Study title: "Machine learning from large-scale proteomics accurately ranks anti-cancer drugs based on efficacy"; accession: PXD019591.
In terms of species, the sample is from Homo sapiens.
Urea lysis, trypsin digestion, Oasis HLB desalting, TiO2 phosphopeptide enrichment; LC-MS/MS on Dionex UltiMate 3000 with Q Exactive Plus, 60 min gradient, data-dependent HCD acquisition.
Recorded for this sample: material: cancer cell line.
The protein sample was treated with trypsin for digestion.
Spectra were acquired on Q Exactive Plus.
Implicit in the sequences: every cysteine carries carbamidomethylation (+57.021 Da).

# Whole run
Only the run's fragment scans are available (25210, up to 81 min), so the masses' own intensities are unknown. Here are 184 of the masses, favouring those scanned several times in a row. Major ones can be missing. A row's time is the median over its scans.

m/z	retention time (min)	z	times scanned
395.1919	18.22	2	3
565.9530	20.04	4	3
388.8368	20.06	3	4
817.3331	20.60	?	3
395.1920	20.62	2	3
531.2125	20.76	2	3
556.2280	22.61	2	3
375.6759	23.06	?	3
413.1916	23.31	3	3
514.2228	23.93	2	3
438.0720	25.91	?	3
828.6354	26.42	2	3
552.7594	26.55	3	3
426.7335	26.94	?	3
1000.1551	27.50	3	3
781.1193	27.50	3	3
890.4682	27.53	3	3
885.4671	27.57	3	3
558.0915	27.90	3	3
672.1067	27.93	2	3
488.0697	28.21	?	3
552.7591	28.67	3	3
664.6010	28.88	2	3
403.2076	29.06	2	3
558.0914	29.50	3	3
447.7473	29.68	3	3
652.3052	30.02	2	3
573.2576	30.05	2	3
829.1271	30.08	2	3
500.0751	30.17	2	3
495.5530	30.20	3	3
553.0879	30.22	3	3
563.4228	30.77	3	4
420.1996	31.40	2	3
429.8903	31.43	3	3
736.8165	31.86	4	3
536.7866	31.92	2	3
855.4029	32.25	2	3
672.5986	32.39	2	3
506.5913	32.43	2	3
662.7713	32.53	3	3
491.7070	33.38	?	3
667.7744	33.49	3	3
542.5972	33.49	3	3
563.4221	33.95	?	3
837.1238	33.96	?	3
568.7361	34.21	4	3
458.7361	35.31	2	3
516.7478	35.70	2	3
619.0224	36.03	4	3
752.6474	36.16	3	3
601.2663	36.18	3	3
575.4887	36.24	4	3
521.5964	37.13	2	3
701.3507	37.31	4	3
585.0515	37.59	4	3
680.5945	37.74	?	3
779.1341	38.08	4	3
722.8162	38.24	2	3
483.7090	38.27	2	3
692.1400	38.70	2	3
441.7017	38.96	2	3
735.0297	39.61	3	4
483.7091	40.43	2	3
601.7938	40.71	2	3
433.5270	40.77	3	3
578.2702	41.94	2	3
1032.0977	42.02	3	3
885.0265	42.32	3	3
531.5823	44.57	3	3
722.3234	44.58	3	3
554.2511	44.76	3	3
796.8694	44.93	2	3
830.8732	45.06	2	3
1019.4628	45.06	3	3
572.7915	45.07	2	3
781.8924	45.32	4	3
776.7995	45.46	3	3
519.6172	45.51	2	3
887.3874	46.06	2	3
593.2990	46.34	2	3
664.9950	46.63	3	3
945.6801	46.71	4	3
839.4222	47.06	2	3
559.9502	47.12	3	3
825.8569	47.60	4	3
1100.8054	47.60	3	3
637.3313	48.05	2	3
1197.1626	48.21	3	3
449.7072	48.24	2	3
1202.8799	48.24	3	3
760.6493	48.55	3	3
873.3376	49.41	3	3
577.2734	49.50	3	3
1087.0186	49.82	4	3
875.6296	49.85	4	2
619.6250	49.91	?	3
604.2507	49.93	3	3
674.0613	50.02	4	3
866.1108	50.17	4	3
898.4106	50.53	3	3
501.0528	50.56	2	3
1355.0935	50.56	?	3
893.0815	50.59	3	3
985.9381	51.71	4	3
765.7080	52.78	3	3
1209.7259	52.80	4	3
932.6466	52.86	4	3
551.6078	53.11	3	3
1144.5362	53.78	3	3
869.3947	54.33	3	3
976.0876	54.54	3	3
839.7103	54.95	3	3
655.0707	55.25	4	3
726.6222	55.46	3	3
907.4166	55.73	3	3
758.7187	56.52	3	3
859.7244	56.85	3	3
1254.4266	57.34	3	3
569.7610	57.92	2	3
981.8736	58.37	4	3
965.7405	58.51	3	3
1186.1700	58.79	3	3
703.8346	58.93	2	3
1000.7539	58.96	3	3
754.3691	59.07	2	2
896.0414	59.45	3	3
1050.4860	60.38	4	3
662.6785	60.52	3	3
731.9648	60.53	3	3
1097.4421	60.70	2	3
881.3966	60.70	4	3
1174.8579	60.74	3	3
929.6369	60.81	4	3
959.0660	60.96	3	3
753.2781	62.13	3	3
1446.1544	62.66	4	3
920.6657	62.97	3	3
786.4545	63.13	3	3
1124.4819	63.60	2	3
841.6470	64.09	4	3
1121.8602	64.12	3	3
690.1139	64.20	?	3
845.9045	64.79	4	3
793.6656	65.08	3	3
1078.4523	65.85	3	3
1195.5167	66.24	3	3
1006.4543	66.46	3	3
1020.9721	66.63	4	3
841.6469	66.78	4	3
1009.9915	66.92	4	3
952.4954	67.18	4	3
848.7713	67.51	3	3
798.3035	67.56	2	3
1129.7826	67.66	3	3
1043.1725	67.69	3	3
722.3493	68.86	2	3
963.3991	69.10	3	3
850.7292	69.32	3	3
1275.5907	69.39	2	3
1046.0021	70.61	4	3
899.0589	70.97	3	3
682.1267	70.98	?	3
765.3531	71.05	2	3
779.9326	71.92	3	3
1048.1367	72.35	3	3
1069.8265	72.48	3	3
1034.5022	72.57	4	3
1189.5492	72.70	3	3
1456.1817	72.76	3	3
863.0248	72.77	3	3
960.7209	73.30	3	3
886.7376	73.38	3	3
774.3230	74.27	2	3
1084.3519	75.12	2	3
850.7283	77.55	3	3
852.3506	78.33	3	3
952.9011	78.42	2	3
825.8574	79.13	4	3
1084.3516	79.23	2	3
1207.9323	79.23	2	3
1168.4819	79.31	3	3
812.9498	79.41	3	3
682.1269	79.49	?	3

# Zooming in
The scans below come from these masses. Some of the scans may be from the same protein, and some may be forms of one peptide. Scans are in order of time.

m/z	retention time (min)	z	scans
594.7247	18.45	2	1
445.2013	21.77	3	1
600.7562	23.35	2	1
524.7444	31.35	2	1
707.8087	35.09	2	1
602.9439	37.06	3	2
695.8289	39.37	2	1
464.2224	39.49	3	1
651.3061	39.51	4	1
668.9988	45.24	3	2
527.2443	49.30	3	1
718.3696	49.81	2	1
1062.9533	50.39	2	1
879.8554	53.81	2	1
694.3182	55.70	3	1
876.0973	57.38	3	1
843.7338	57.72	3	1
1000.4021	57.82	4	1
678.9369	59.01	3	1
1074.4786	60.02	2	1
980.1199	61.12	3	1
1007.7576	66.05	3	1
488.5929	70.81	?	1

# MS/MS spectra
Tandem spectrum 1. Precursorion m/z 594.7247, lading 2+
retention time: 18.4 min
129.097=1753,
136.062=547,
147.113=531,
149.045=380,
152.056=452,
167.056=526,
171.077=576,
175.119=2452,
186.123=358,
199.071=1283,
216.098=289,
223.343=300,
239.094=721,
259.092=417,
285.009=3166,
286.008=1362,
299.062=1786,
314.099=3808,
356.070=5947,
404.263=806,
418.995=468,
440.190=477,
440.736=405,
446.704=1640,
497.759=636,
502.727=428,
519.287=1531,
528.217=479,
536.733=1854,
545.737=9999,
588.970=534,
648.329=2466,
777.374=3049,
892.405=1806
Peak labels: y1 = 175.119, y3 = 404.263, y4 = 519.287, y5 = 648.329, y6 = 777.374, y7 = 892.405, y7++ = 446.704, b2-H3PO4 = 199.071, b3-H3PO4 = 314.099, p-H3PO4++ = 545.737, internal-EE = 259.092
Peptide candidates:
1. S[+79.9663]EDEEDTKR, high, 99%
From: Eukaryotic translation initiation factor 3 subunit C-like protein (EIF3CL, B5ME19) (or a close relative)

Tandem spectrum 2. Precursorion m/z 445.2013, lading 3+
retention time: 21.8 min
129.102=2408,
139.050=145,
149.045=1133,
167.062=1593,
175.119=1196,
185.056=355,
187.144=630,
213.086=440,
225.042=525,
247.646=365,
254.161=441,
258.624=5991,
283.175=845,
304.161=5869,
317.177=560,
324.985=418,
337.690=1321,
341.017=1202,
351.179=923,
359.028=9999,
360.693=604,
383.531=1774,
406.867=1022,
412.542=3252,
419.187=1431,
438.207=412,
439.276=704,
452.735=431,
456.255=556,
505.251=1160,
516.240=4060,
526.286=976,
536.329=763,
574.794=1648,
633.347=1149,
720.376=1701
Peak labels: y1 = 175.119, y2 = 304.161, y3 = 419.187, y4 = 516.240, y4++ = 258.624, y6++ = 351.179, y9++ = 526.286, b2-H3PO4 = 185.056, b4-H3PO4 = 438.207, b7-H3PO4 = 720.376, b7-H3PO4++ = 360.693, p-H3PO4+++ = 412.542, internal-PD = 213.086, internal-PR = 254.161, internal-PGK = 283.175, internal-RPGK = 439.276, internal-PRPGK = 536.329
Peptide candidates:
1. DS[+79.9663]PRPGKPDER, high, 99%
From: RNA polymerase II subunit A C-terminal domain phosphatase (CTDP1, Q9Y5B0)

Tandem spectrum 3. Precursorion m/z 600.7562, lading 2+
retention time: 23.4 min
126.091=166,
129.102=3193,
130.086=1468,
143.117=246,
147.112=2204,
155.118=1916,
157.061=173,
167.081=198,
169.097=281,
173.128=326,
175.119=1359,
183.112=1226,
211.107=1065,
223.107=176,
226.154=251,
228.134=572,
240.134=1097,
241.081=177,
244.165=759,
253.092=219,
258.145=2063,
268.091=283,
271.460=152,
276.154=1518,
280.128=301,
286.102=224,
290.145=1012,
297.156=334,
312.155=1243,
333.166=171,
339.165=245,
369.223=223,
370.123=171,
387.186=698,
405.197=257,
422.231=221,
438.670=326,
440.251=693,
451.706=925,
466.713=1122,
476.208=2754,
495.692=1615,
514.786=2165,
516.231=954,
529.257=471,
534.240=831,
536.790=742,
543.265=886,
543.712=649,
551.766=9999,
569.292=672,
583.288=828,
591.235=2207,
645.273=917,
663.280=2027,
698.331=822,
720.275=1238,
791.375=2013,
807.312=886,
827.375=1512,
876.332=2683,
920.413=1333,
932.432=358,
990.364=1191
Peak labels: y1 = 147.112, y2 = 276.154, y3 = 405.197, y4 = 534.240, y5 = 663.280, y6 = 791.375, y7 = 920.413, y1-H2O = 129.102, y1-NH3 = 130.086, y2-H2O = 258.145, y3-H2O = 387.186, y4-H2O = 516.231, y5-H2O = 645.273, y7-H2O++ = 451.706, b2-H3PO4 = 183.112, b3-H3PO4 = 312.155, b4-H3PO4 = 440.251, b5-H3PO4 = 569.292, b6-H3PO4 = 698.331, b7-H3PO4 = 827.375, a2 = 253.092, p-H3PO4++ = 551.766
Peptide candidates:
1. S[+79.9663]IEKEEEEK, high, 99%
From: Cytoskeleton-associated protein 2-like (CKAP2L, Q8IYA6)

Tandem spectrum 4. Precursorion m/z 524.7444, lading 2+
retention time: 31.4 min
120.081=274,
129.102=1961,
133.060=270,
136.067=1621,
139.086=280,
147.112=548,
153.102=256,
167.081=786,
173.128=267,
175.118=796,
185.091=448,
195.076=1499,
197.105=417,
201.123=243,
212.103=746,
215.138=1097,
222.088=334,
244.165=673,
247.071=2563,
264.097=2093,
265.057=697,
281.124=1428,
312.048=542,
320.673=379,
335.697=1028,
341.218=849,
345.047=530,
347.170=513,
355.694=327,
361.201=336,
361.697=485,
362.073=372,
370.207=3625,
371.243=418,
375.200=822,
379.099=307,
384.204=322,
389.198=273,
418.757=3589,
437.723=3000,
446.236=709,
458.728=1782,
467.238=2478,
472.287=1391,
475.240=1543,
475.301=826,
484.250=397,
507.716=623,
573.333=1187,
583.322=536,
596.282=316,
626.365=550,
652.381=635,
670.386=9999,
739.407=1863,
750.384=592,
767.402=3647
Peak labels: y2 = 215.138, y3 = 371.243, y4 = 472.287, y5 = 573.333, y6 = 670.386, y6++ = 335.697, b2 = 212.103, b3 = 379.099, y6-H2O = 652.381, y7-H3PO4 = 739.407, y7-H3PO4++ = 370.207, b2-NH3 = 195.076, b3-H3PO4 = 281.124, b3-NH3 = 362.073
Peptide candidates:
1. NPS[+79.9663]PTTRPV, high, 99%
From: Cip1-interacting zinc finger protein (CIZ1, Q9ULV3)

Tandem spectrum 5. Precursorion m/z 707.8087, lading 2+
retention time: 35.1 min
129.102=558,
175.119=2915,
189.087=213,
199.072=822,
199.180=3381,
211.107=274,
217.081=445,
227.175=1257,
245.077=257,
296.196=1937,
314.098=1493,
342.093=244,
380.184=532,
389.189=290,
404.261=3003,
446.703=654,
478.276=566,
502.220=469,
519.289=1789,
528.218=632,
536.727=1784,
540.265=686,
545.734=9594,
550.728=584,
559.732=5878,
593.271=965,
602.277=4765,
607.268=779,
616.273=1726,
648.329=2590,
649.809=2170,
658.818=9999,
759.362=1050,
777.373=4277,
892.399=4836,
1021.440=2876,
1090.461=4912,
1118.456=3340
Against scan 1, this peptide measures about 226.17 Da heavier. Shared peaks include scan 1's y1, y3, y4, y5, y6, y7 and y7++.
Peak labels: y1 = 175.119, y3 = 404.261, y4 = 519.289, y5 = 648.329, y6 = 777.373, y6++ = 389.189, y7 = 892.399, y7++ = 446.703, y8 = 1021.440, b2 = 227.175, y6-H2O = 759.362, y6-H2O++ = 380.184, y8-H2O++ = 502.220, y9-H3PO4 = 1090.461, y9-H3PO4++ = 545.734, y10-H3PO4++ = 602.277, b3-H3PO4 = 296.196, b5-H3PO4 = 540.265, a2 = 199.180, p-H3PO4++ = 658.818, internal-DT-CO = 189.087, internal-DT-H2O = 199.072, internal-DT = 217.081, internal-ED = 245.077
Peptide candidates:
1. LLS[+79.9663]EDEEDTKR, high, 99%
From: Eukaryotic translation initiation factor 3 subunit C-like protein (EIF3CL, B5ME19) (or a close relative)

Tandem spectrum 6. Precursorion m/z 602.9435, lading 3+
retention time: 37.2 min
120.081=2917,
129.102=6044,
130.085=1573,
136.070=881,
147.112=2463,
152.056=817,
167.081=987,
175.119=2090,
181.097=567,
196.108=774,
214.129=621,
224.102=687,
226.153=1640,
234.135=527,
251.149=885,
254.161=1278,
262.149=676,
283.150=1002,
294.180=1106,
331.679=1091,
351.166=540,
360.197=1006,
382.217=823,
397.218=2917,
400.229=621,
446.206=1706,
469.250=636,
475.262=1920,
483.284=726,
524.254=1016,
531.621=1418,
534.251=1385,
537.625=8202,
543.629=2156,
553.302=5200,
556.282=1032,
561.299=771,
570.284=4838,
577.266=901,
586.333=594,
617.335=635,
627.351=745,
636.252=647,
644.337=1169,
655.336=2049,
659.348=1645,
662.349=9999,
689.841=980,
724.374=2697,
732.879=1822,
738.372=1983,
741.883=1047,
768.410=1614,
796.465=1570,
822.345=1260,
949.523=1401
Peak labels: y1 = 147.112, y2 = 294.180, y5++ = 283.150, y6 = 662.349, y6++ = 331.679, b2 = 214.129, b4 = 400.229, y1-H2O = 129.102, y1-NH3 = 130.085, y6-H2O = 644.337, b4-H2O = 382.217, b5-H3PO4 = 469.250, b6-H3PO4 = 556.282, b6-H2O = 636.252, b8-H3PO4 = 822.345, b10-H3PO4++ = 524.254, p-H3PO4+++ = 570.284, imm(F) = 120.081
Peptide candidates:
1. RGSVS[+79.9663]SVS[+79.9663]PKPPSSFK, low, 60%
2. RGSVSS[+79.9663]VS[+79.9663]PKPPSSFK, very low, 25%
3. RGS[+79.9663]VSSVS[+79.9663]PKPPSSFK, very low, 10%
From: Denticleless protein homolog (DTL, Q9NZJ0)

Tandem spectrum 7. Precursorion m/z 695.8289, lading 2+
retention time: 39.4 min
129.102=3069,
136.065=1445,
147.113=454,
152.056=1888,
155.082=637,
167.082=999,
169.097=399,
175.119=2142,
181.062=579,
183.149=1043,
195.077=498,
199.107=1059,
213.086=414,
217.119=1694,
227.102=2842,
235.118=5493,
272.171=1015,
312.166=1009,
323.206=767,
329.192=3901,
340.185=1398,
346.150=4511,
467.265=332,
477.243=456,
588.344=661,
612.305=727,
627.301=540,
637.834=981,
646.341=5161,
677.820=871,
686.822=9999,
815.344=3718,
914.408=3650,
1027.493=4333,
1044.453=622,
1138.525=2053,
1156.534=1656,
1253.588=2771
Peak labels: y1 = 175.119, y3 = 329.192, y7 = 815.344, y8 = 914.408, y9 = 1027.493, y10 = 1156.534, y11 = 1253.588, y11++ = 627.301, b2 = 235.118, b4 = 477.243, y3-NH3 = 312.166, y10-H2O = 1138.525, b3-H2O = 346.150, b9-H2O = 1044.453, p-H2O++ = 686.822, internal-PG = 155.082, internal-PE-CO = 199.107, internal-PE = 227.102, internal-PEI = 340.185
Peptide candidates:
1. HPEIVGY[+79.9663]SVPGR, high, 99%
From: Dynamin-binding protein (DNMBP, Q6XZF7)

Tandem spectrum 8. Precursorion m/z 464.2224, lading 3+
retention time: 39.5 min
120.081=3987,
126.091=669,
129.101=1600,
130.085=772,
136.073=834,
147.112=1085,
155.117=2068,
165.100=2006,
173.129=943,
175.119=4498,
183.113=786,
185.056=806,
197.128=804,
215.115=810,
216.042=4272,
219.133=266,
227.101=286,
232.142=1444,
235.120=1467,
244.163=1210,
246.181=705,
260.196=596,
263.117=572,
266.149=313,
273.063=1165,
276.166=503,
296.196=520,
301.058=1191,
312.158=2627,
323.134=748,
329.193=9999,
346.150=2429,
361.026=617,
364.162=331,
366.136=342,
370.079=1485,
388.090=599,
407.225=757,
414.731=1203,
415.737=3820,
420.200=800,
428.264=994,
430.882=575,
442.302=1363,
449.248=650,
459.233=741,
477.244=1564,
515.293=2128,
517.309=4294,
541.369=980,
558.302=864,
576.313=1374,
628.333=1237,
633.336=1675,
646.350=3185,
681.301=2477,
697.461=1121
The same neutral mass as scan 7, at another charge and at about the same time. The peaks in common include that scan's b2, b4, y1 and y3.
Peak labels: y1 = 175.119, y2 = 232.142, y3 = 329.193, y3++ = 165.100, y4 = 428.264, y5 = 515.293, b2 = 235.120, b3 = 364.162, b4 = 477.244, b5 = 576.313, b6 = 633.336, y2-NH3 = 215.115, b3-H2O = 346.150, b4-H2O = 459.233, b5-H2O = 558.302, a4 = 449.248, internal-GY[+79.9663]S-H2O = 370.079, internal-GY[+79.9663]S = 388.090, imm(Y) = 136.073, imm(Y(ph)) = 216.042
Peptide candidates:
1. HPEIVGY[+79.9663]SVPGR, high, 99%
From: Dynamin-binding protein (DNMBP, Q6XZF7)

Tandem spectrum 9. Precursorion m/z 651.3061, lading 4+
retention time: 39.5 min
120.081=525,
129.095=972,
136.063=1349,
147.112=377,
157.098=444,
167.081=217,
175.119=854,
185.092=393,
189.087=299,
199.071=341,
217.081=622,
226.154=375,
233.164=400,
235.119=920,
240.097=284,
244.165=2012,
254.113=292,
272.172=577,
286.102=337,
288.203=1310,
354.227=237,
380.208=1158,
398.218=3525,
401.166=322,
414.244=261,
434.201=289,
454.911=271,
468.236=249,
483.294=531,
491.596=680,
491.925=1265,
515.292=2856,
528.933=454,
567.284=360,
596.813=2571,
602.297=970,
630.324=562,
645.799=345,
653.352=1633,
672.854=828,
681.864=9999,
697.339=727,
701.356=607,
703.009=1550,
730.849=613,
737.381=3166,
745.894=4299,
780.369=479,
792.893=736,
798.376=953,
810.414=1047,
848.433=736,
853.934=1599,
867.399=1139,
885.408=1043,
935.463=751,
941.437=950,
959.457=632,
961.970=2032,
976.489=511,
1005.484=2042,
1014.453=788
Peak labels: y1 = 175.119, y2 = 288.203, y11++ = 645.799, y13++ = 730.849, b3 = 398.218, b7 = 798.376, b8 = 885.408, b9 = 1014.453, y4-H3PO4 = 414.244, y5-H3PO4 = 515.292, y6-H3PO4 = 630.324, y7-H3PO4 = 701.356, y9-H3PO4 = 935.463, y9-H3PO4++ = 468.236, y11-H3PO4++ = 596.813, y12-H3PO4++ = 653.352, y13-H3PO4++ = 681.864, y14-H3PO4++ = 745.894, y15-H3PO4++ = 810.414, y16-H3PO4++ = 853.934, y18-H3PO4++ = 961.970, y19-H3PO4++ = 1005.484, b3-H2O = 380.208, b7-H2O = 780.369, b8-H2O = 867.399, b8-H2O++ = 434.201, a2 = 233.164, internal-PS-CO = 157.098, internal-PS-H2O = 167.081, internal-PS = 185.092, internal-SE-CO = 189.087, internal-SE-H2O = 199.071, internal-SE = 217.081, internal-HP = 235.119, internal-PSSE = 401.166, imm(F) = 120.081
Peptide candidates:
1. LFHPSSESEQGLTRPHADTGS[+79.9663]IR, fairly high, 85%
2. LFHPSSESEQGLTRPHADT[+79.9663]GSIR, very low, 10%
From: Phospholipase D1 (PLD1, Q13393)

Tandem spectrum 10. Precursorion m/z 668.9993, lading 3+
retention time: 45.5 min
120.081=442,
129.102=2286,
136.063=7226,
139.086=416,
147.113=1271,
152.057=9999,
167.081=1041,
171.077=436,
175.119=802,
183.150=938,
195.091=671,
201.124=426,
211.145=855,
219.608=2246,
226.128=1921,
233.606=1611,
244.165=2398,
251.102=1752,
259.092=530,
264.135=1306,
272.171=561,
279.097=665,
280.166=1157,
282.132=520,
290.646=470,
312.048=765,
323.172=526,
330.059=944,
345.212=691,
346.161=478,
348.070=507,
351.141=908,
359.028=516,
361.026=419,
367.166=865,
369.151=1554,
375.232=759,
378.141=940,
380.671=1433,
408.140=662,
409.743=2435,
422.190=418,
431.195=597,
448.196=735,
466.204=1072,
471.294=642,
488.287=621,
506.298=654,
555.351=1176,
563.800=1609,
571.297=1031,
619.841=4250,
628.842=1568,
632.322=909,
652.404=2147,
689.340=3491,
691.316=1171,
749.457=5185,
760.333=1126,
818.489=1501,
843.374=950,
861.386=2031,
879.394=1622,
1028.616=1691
Peak labels: y1 = 147.113, y2 = 244.165, y3 = 345.212, y5 = 555.351, y6 = 652.404, y7 = 749.457, y7++ = 375.232, y10++ = 563.800, b4 = 369.151, b5 = 466.204, b5++ = 233.606, b6++ = 282.132, b7 = 691.316, b7++ = 346.161, b9 = 879.394, y1-H2O = 129.102, y8-H3PO4++ = 409.743, y10-H3PO4 = 1028.616, b4-H2O = 351.141, b5-H2O = 448.196, b8-H2O = 760.333, b8-H2O++ = 380.671, b9-H2O = 861.386, b9-H2O++ = 431.195, internal-PPQ = 323.172, internal-PLS[+79.9663] = 378.141, internal-PPPLT = 506.298
Peptide candidates:
1. HGSSPPQSTPLS[+79.9663]PPPLTPK, high, 99%
From: Dedicator of cytokinesis protein 5 (DOCK5, Q9H7D0)

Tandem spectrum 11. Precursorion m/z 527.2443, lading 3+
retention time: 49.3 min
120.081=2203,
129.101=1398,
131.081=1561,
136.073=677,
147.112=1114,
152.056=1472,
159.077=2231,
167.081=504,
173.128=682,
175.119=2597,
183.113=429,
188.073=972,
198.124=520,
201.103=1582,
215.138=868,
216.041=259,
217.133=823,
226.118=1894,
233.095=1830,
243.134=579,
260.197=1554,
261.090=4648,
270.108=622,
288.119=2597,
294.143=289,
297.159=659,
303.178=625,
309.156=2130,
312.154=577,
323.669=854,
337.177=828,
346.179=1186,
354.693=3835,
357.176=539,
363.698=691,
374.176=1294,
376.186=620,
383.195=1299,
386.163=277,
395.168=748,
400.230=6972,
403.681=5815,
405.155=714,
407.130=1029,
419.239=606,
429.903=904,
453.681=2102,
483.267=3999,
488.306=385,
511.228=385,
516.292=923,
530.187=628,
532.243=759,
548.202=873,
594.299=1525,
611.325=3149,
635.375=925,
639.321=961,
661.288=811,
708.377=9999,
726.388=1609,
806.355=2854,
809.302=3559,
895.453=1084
Peak labels: y1 = 175.119, y2 = 303.178, y3 = 400.230, y6 = 806.355, y6++ = 403.681, b2 = 261.090, b3 = 374.176, b5 = 532.243, b6 = 661.288, y4-H3PO4 = 483.267, y5-H3PO4 = 611.325, y6-H3PO4 = 708.377, y6-H3PO4++ = 354.693, y6-NH3++ = 395.168, a2 = 233.095, a3 = 346.179, internal-SA-CO = 131.081, internal-SA = 159.077, internal-PQ-CO = 198.124, internal-EI-CO = 215.138, internal-PQ = 226.118, internal-EI = 243.134, internal-SAE-H2O = 270.108, internal-SAE = 288.119, internal-PQT[+79.9663] = 407.130
Peptide candidates:
1. MEISAELPQT[+79.9663]PQR, high, 99%
From: E3 ubiquitin-protein ligase UBR1 (UBR1, Q8IWV7)

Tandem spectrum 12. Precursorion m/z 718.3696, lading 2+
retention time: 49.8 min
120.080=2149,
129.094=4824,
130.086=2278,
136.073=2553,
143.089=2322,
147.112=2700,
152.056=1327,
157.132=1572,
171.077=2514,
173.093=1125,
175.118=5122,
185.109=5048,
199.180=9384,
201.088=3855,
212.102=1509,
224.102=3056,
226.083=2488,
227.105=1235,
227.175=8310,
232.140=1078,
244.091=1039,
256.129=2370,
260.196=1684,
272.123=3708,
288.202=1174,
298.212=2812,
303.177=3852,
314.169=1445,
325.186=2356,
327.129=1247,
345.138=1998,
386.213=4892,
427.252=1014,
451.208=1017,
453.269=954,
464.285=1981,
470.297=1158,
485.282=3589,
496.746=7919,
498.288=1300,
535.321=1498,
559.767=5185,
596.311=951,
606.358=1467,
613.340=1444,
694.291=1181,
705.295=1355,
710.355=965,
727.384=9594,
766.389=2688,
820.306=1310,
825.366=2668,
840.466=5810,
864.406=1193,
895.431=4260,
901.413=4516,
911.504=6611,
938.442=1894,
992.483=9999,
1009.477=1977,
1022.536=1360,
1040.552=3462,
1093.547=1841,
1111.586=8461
Peak labels: y1 = 175.118, y2 = 303.177, y6 = 825.366, y7 = 938.442, y8 = 1009.477, b2 = 227.175, b3 = 298.212, b4 = 427.252, b5 = 498.288, y3-H3PO4 = 386.213, y4-H3PO4 = 485.282, y5-H3PO4 = 613.340, y5-NH3 = 694.291, y6-H3PO4 = 727.384, y7-H3PO4 = 840.466, y8-H3PO4 = 911.504, y9-H3PO4 = 1040.552, y10-H3PO4 = 1111.586, a2 = 199.180, a5 = 470.297, internal-AE-CO = 173.093, internal-AE = 201.088, internal-AEA = 272.123, internal-LAE = 314.169
Peptide candidates:
1. LLAEALNQVT[+79.9663]QR, high, 99%
From: Protein kinase C delta type (PRKCD, Q05655)

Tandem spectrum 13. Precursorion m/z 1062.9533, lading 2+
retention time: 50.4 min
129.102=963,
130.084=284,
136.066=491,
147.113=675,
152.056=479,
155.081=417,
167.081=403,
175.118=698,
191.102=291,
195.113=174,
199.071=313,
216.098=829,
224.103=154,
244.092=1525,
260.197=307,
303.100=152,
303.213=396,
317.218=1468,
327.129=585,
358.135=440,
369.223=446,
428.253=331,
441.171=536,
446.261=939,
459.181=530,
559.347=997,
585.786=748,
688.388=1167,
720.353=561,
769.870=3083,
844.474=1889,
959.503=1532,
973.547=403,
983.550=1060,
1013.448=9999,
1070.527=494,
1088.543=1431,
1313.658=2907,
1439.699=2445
Peak labels: y1 = 147.113, y2 = 260.197, y3 = 317.218, y4 = 446.261, y5 = 559.347, y6 = 688.388, y8 = 844.474, y9 = 959.503, y10 = 1088.543, y12 = 1313.658, b2 = 244.092, b3 = 358.135, b4 = 459.181, y1-H2O = 129.102, y1-NH3 = 130.084, y4-H2O = 428.253, y10-H2O = 1070.527, y14-H3PO4 = 1439.699, y14-H3PO4++ = 720.353, b4-H2O = 441.171, a2 = 216.098
Peptide candidates:
1. NENTEGS[+79.9663]PQEDGVELEGLK, high, 99%
From: DNA topoisomerase 2-alpha (TOP2A, P11388)

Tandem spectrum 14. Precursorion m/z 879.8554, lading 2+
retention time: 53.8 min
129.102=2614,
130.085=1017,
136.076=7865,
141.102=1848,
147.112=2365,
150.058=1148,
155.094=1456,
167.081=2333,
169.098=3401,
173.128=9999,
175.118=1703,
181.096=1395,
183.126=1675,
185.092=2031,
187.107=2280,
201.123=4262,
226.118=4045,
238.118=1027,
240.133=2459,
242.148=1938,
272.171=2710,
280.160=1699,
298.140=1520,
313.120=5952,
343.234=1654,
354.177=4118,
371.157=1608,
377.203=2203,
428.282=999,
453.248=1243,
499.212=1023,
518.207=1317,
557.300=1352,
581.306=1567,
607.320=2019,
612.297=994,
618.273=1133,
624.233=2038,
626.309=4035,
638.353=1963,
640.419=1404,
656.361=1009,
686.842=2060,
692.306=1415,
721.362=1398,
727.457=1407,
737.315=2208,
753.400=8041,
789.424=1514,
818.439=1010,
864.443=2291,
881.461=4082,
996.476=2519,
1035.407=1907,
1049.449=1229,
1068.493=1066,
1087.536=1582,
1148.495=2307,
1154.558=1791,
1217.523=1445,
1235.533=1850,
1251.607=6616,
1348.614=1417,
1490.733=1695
Peak labels: y1 = 150.058, y2 = 313.120, y5 = 692.306, y8 = 1049.449, y9 = 1148.495, b2 = 201.123, y10-H3PO4 = 1217.523, b3-H2O = 298.140, b7-H3PO4 = 612.297, b12-H3PO4 = 1235.533, b12-H3PO4++ = 618.273, b13-H3PO4 = 1348.614, a2 = 173.128, imm(Y) = 136.076
Peptide candidates:
1. SLDGAS[+79.9663]VNENHEIYM, fairly high, 95%
From: Isoform 2 of Band 4.1-like protein 3 (EPB41L3, Q9Y2J2-2) (or a close relative)

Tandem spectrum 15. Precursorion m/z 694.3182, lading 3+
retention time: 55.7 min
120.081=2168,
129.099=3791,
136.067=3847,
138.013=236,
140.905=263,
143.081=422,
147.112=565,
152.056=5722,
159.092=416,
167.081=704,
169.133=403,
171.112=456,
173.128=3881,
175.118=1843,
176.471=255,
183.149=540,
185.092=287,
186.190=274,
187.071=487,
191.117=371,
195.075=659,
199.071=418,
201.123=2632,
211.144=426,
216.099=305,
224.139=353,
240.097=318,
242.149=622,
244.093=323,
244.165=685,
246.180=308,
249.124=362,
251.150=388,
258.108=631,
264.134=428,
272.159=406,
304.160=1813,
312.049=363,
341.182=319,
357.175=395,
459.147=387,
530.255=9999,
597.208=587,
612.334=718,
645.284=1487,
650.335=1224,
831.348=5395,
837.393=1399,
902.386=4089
Peak labels: y1 = 175.118, y2 = 304.160, y4 = 530.255, y5 = 645.284, y7 = 831.348, y8 = 902.386, b2 = 143.081, b3 = 242.149, b6 = 612.334, b3-H2O = 224.139, internal-AV = 171.112, internal-LS-CO = 173.128, internal-GE = 187.071, internal-LS = 201.123, internal-QE-H2O = 240.097, internal-QE = 258.108, internal-VQE = 357.175
Peptide candidates:
1. AAVQELSSS[+79.9663]ILAGEDPEER, low, 45%
2. AAVQELS[+79.9663]SSILAGEDPEER, low, 40%
3. AAVQELSS[+79.9663]SILAGEDPEER, very low, 15%
From: Presenilin-1 (PSEN1, P49768)

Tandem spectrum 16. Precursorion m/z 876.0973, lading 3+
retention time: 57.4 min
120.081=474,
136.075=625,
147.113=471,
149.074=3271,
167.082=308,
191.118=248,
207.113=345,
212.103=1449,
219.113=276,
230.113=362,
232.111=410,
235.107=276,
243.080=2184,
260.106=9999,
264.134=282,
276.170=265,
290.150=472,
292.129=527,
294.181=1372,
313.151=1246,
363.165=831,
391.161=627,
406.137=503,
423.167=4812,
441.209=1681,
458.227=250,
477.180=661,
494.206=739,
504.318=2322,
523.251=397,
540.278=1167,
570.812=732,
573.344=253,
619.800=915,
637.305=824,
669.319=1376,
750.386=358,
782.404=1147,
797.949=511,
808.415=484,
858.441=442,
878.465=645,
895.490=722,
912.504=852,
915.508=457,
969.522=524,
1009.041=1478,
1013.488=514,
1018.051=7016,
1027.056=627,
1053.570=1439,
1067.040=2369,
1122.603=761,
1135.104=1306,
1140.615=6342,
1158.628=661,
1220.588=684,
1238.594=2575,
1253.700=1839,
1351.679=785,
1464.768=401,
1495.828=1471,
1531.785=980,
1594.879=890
Peak labels: none made
Peptide candidates: no reliable match

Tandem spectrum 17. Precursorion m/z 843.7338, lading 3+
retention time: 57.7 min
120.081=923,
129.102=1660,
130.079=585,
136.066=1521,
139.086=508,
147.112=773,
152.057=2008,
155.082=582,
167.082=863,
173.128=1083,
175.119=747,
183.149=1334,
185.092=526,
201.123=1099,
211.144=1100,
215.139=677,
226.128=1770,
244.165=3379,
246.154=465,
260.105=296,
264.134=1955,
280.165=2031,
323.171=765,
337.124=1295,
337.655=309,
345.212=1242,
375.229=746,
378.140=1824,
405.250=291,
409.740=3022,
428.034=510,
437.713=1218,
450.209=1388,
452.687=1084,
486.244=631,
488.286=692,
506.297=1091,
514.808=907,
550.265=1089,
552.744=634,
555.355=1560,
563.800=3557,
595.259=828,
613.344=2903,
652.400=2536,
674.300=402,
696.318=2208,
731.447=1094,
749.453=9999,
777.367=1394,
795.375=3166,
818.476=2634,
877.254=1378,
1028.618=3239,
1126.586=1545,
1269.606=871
Relative to scan 10, the neutral mass is about 524.20 Da heavier. Recurring here: scan 10's y1, y2, y3, y6, y7, y7++ and y10++.
Peak labels: y1 = 147.112, y2 = 244.165, y3 = 345.212, y6 = 652.400, y7 = 749.453, y7++ = 375.229, y10 = 1126.586, y10++ = 563.800, b2 = 201.123, y1-H2O = 129.102, y7-H2O = 731.447, y8-H3PO4 = 818.476, y8-H3PO4++ = 409.740, y10-H3PO4 = 1028.618, y10-H3PO4++ = 514.808, b3-H2O = 280.165, b8-H3PO4 = 795.375, a2 = 173.128, internal-SP-H2O = 167.082, internal-PL-CO = 183.149, internal-SP = 185.092, internal-PL = 211.144, internal-LT = 215.139, internal-PPQ = 323.171, internal-PLS[+79.9663] = 378.140, internal-PPPL = 405.250, internal-PPPLT = 506.297, imm(F) = 120.081
Peptide candidates:
1. LSPFHGSS[+79.9663]PPQSTPLS[+79.9663]PPPLTPK, low, 55%
2. LSPFHGS[+79.9663]SPPQSTPLS[+79.9663]PPPLTPK, very low, 20%
3. LSPFHGSSPPQS[+79.9663]TPLS[+79.9663]PPPLTPK, very low, 5%
4. LSPFHGSSPPQST[+79.9663]PLS[+79.9663]PPPLTPK, very low, 5%
From: Dedicator of cytokinesis protein 5 (DOCK5, Q9H7D0)

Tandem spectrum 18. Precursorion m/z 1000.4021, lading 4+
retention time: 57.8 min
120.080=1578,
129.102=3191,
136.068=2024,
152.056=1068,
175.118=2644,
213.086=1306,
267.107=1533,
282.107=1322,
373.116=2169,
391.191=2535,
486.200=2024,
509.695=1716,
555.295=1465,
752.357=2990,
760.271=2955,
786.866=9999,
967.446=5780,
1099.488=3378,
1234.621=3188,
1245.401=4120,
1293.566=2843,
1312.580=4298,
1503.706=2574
Peak labels: y1 = 175.118, y3 = 391.191, y9 = 1099.488, y11 = 1293.566, y13 = 1503.706, y13++ = 752.357, b2 = 267.107, b10 = 1245.401, y14-H3PO4++ = 786.866, b9-H3PO4++ = 509.695, b13-H3PO4++ = 760.271, internal-PD = 213.086, internal-PDC = 373.116, internal-PDCI = 486.200
Peptide candidates:
1. HETS[+79.9663]DHEAEEPDCIISEAPTS[+79.9663]PLGHLTSEYDTDR, low, 55%
2. HET[+79.9663]SDHEAEEPDCIISEAPTS[+79.9663]PLGHLTSEYDTDR, very low, 30%
From: Dynamin-binding protein (DNMBP, Q6XZF7)

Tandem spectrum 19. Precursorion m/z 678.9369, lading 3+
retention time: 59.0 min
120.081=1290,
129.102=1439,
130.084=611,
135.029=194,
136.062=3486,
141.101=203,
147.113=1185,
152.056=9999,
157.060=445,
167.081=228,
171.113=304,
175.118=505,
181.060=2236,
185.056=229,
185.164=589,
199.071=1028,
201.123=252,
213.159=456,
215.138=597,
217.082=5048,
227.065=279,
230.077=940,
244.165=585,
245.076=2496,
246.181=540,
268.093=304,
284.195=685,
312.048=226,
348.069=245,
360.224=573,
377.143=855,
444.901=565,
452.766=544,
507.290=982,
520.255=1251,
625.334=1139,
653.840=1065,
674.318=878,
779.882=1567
Peak labels: y1 = 147.113, y2 = 246.181, y3 = 360.224, y4 = 507.290, b2 = 245.076, y1-H2O = 129.102, y1-NH3 = 130.084, y8-H3PO4++ = 452.766, y11-H3PO4++ = 674.318, b2-H2O = 227.065, a2 = 217.082, imm(F) = 120.081
Peptide candidates:
1. DEEDTS[+79.9663]FES[+79.9663]LSKFNVK, low, 40%
2. DEEDTS[+79.9663]FESLS[+79.9663]KFNVK, very low, 35%
3. DEEDTSFES[+79.9663]LS[+79.9663]KFNVK, very low, 5%
From: TRAF family member-associated NF-kappa-B activator (TANK, Q92844)

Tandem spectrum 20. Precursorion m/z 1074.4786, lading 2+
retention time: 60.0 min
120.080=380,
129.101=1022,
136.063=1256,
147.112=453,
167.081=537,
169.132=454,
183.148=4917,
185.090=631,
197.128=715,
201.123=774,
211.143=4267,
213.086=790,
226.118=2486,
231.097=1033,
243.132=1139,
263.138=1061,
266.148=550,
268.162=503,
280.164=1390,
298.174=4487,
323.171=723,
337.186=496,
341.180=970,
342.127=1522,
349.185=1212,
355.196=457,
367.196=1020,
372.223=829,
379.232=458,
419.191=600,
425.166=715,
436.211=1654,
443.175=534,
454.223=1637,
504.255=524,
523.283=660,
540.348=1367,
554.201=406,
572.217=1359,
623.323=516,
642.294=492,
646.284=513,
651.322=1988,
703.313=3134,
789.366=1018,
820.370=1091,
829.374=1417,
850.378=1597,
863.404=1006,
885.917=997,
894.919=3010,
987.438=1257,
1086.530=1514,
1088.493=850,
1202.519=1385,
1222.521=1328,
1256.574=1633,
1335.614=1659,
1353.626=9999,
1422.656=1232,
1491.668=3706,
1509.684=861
Peak labels: y6 = 703.313, y7 = 850.378, y8 = 987.438, y9 = 1088.493, y11 = 1256.574, y12 = 1353.626, b4 = 341.180, y2-H2O = 243.132, y12-H2O = 1335.614, y13-H3PO4 = 1422.656, y14-H3PO4 = 1509.684, b3-H2O = 226.118, b4-H2O = 323.171, b6-H2O = 523.283, internal-PPA = 266.148, internal-PLS-H2O = 280.164, internal-PLS = 298.174, internal-PDE = 342.127, internal-PPAT = 367.196, internal-PDET = 443.175, internal-PPATH = 504.255, internal-PDETE = 572.217, internal-PPATHF = 651.322, imm(F) = 120.080
Peptide candidates:
1. GSVPLSSS[+79.9663]PPATHFPDETEI, fairly high, 85%
2. GSVPLSS[+79.9663]SPPATHFPDETEI, very low, 5%
From: DNA topoisomerase 2-alpha (TOP2A, P11388)

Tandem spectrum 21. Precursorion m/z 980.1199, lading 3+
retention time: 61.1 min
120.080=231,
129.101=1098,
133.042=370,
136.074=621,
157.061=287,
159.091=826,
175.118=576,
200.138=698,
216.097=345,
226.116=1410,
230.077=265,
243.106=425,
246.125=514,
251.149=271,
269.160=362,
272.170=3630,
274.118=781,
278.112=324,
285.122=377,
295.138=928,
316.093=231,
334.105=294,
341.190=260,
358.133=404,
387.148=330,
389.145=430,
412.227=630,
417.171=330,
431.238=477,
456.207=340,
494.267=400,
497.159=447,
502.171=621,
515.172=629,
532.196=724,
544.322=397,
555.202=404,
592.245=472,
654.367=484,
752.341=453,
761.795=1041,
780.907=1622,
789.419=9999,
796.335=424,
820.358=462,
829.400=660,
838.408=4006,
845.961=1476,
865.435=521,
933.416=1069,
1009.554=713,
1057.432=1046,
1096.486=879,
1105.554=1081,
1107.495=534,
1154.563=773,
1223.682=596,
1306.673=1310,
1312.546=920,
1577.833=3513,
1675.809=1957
Peak labels: y1 = 175.118, y2 = 272.170, y6 = 752.341, y14 = 1675.809, y14++ = 838.408, b4 = 417.171, b5 = 532.196, y3-H3PO4 = 341.190, y4-H3PO4 = 412.227, y6-H3PO4 = 654.367, y9-H3PO4 = 1009.554, y11-H3PO4 = 1223.682, y14-H3PO4 = 1577.833, y14-H3PO4++ = 789.419, y14-H2O++ = 829.400, y15-H3PO4++ = 845.961, y19-H3PO4++ = 1105.554, b2-H2O = 157.061, b3-H2O = 285.122, b5-NH3 = 515.172, internal-KA = 200.138, internal-SQ = 216.097, internal-PQ = 226.116, internal-ND = 230.077, internal-QN = 243.106, internal-SW = 274.118, internal-DMS-H2O = 316.093, internal-DMS = 334.105, internal-QND = 358.133, internal-PQET = 456.207, imm(W) = 159.091
Peptide candidates:
1. SSQNDVDMSWIPQETLNQINKAS[+79.9663]PR, high, 99%
From: Translocon-associated protein subunit alpha (SSR1, P43307)

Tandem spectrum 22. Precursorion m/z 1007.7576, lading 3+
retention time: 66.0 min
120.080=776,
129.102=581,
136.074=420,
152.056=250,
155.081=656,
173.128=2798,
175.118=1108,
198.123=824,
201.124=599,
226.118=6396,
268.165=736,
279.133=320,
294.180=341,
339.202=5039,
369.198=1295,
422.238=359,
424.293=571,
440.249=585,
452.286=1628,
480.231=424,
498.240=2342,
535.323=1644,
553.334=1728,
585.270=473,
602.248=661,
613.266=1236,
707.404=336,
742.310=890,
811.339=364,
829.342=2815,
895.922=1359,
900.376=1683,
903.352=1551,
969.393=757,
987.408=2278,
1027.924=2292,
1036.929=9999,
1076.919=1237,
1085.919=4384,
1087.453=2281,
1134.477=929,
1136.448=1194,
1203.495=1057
Peak labels: y1 = 175.118, y3 = 369.198, y4 = 498.240, y5 = 613.266, y6 = 742.310, y7 = 829.342, y8 = 900.376, y9 = 987.408, y10 = 1134.477, b2 = 201.124, y4-H2O = 480.231, y9-H2O = 969.393, y11-H3PO4 = 1203.495, y11-H3PO4++ = 602.248, y20-H3PO4++ = 1085.919, y21-H3PO4++ = 1136.448, a2 = 173.128, internal-PGL = 268.165, internal-PQL = 339.202, internal-PQLL = 452.286, internal-PQLLT = 553.334, internal-PGLMGE = 585.270, imm(F) = 120.080
Peptide candidates:
1. TVPQLLTPGLMGES[+79.9663]SES[+79.9663]FSASEDEGHR, low, 55%
2. TVPQLLTPGLMGESS[+79.9663]ES[+79.9663]FSASEDEGHR, very low, 35%
3. TVPQLLT[+79.9663]PGLMGESSES[+79.9663]FSASEDEGHR, very low, 5%
From: Phosphatase and actin regulator 2 (PHACTR2, O75167)

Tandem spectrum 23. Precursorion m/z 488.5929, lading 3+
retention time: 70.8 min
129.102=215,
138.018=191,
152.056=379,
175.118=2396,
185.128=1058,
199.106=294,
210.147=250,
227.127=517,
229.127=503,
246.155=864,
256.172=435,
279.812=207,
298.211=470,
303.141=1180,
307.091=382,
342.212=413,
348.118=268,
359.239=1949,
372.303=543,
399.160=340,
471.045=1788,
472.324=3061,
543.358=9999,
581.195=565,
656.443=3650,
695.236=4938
Peak labels: y1 = 175.118, y2 = 246.155, y3 = 359.239, y4 = 472.324, y5 = 543.358, y6 = 656.443, b2 = 199.106, b5 = 581.195, b6 = 695.236, y2-NH3 = 229.127, y3-NH3 = 342.212, internal-LA = 185.128, internal-LLA = 298.211
Peptide candidates:
1. TPS[+79.9663]SQNLLALLAR, low, 55%
2. TPSS[+79.9663]QNLLALLAR, very low, 25%
3. T[+79.9663]PSSQNLLALLAR, very low, 20%
From: Serine/threonine-protein kinase ULK1 (ULK1, O75385)

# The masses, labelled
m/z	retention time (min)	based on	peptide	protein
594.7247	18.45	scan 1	S[+79.9663]EDEEDTKR	EIF3CL (or a close relative)
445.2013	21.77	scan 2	DS[+79.9663]PRPGKPDER	CTDP1
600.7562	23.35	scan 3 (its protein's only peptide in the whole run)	S[+79.9663]IEKEEEEK	CKAP2L (rests on one peptide)
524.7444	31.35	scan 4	NPS[+79.9663]PTTRPV	CIZ1
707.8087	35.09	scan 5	LLS[+79.9663]EDEEDTKR	EIF3CL (or a close relative)
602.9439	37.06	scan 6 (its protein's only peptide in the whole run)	RGSVS[+79.9663]SVS[+79.9663]PKPPSSFK (site uncertain)	DTL (rests on one peptide)
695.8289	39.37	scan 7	HPEIVGY[+79.9663]SVPGR	DNMBP
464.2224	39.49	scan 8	HPEIVGY[+79.9663]SVPGR	DNMBP
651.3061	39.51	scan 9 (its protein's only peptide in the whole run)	LFHPSSESEQGLTRPHADTGS[+79.9663]IR (site uncertain)	PLD1 (rests on one peptide)
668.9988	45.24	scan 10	HGSSPPQSTPLS[+79.9663]PPPLTPK	DOCK5
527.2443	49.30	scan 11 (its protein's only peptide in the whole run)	MEISAELPQT[+79.9663]PQR	UBR1 (rests on one peptide)
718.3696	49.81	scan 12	LLAEALNQVT[+79.9663]QR	PRKCD
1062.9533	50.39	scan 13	NENTEGS[+79.9663]PQEDGVELEGLK	TOP2A
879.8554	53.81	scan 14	SLDGAS[+79.9663]VNENHEIYM	EPB41L3 (or a close relative)
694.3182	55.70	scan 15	AAVQELSSS[+79.9663]ILAGEDPEER (site uncertain)	PSEN1
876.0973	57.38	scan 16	unlabelled	-
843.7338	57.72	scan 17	LSPFHGSS[+79.9663]PPQSTPLS[+79.9663]PPPLTPK (site uncertain)	DOCK5
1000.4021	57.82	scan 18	HETS[+79.9663]DHEAEEPDCIISEAPTS[+79.9663]PLGHLTSEYDTDR (site uncertain)	DNMBP
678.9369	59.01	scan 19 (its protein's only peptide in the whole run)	DEEDTS[+79.9663]FES[+79.9663]LSKFNVK (site uncertain)	TANK (rests on one peptide)
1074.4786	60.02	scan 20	GSVPLSSS[+79.9663]PPATHFPDETEI (site uncertain)	TOP2A
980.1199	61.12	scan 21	SSQNDVDMSWIPQETLNQINKAS[+79.9663]PR	SSR1
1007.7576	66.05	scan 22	TVPQLLTPGLMGES[+79.9663]SES[+79.9663]FSASEDEGHR (site uncertain)	PHACTR2
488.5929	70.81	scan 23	TPS[+79.9663]SQNLLALLAR (site uncertain)	ULK1

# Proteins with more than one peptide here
- Scans 1 and 5: 2 peptides of Eukaryotic translation initiation factor 3 subunit C-like protein (EIF3CL, B5ME19). These scans cover residues 37-47 of its 914 residues. Each could also come from a close relative.
- Scans 7, 8 and 18: 2 peptides of Dynamin-binding protein (DNMBP, Q6XZF7). These scans cover residues 339-372 and 1471-1482 of its 1577 residues.
- Scans 10 and 17: 2 peptides of Dedicator of cytokinesis protein 5 (DOCK5, Q9H7D0). These scans cover residues 1774-1796 of its 1870 residues.
- Scans 13 and 20: 2 peptides of DNA topoisomerase 2-alpha (TOP2A, P11388). These scans cover residues 1241-1259 and 1386-1405 of its 1531 residues.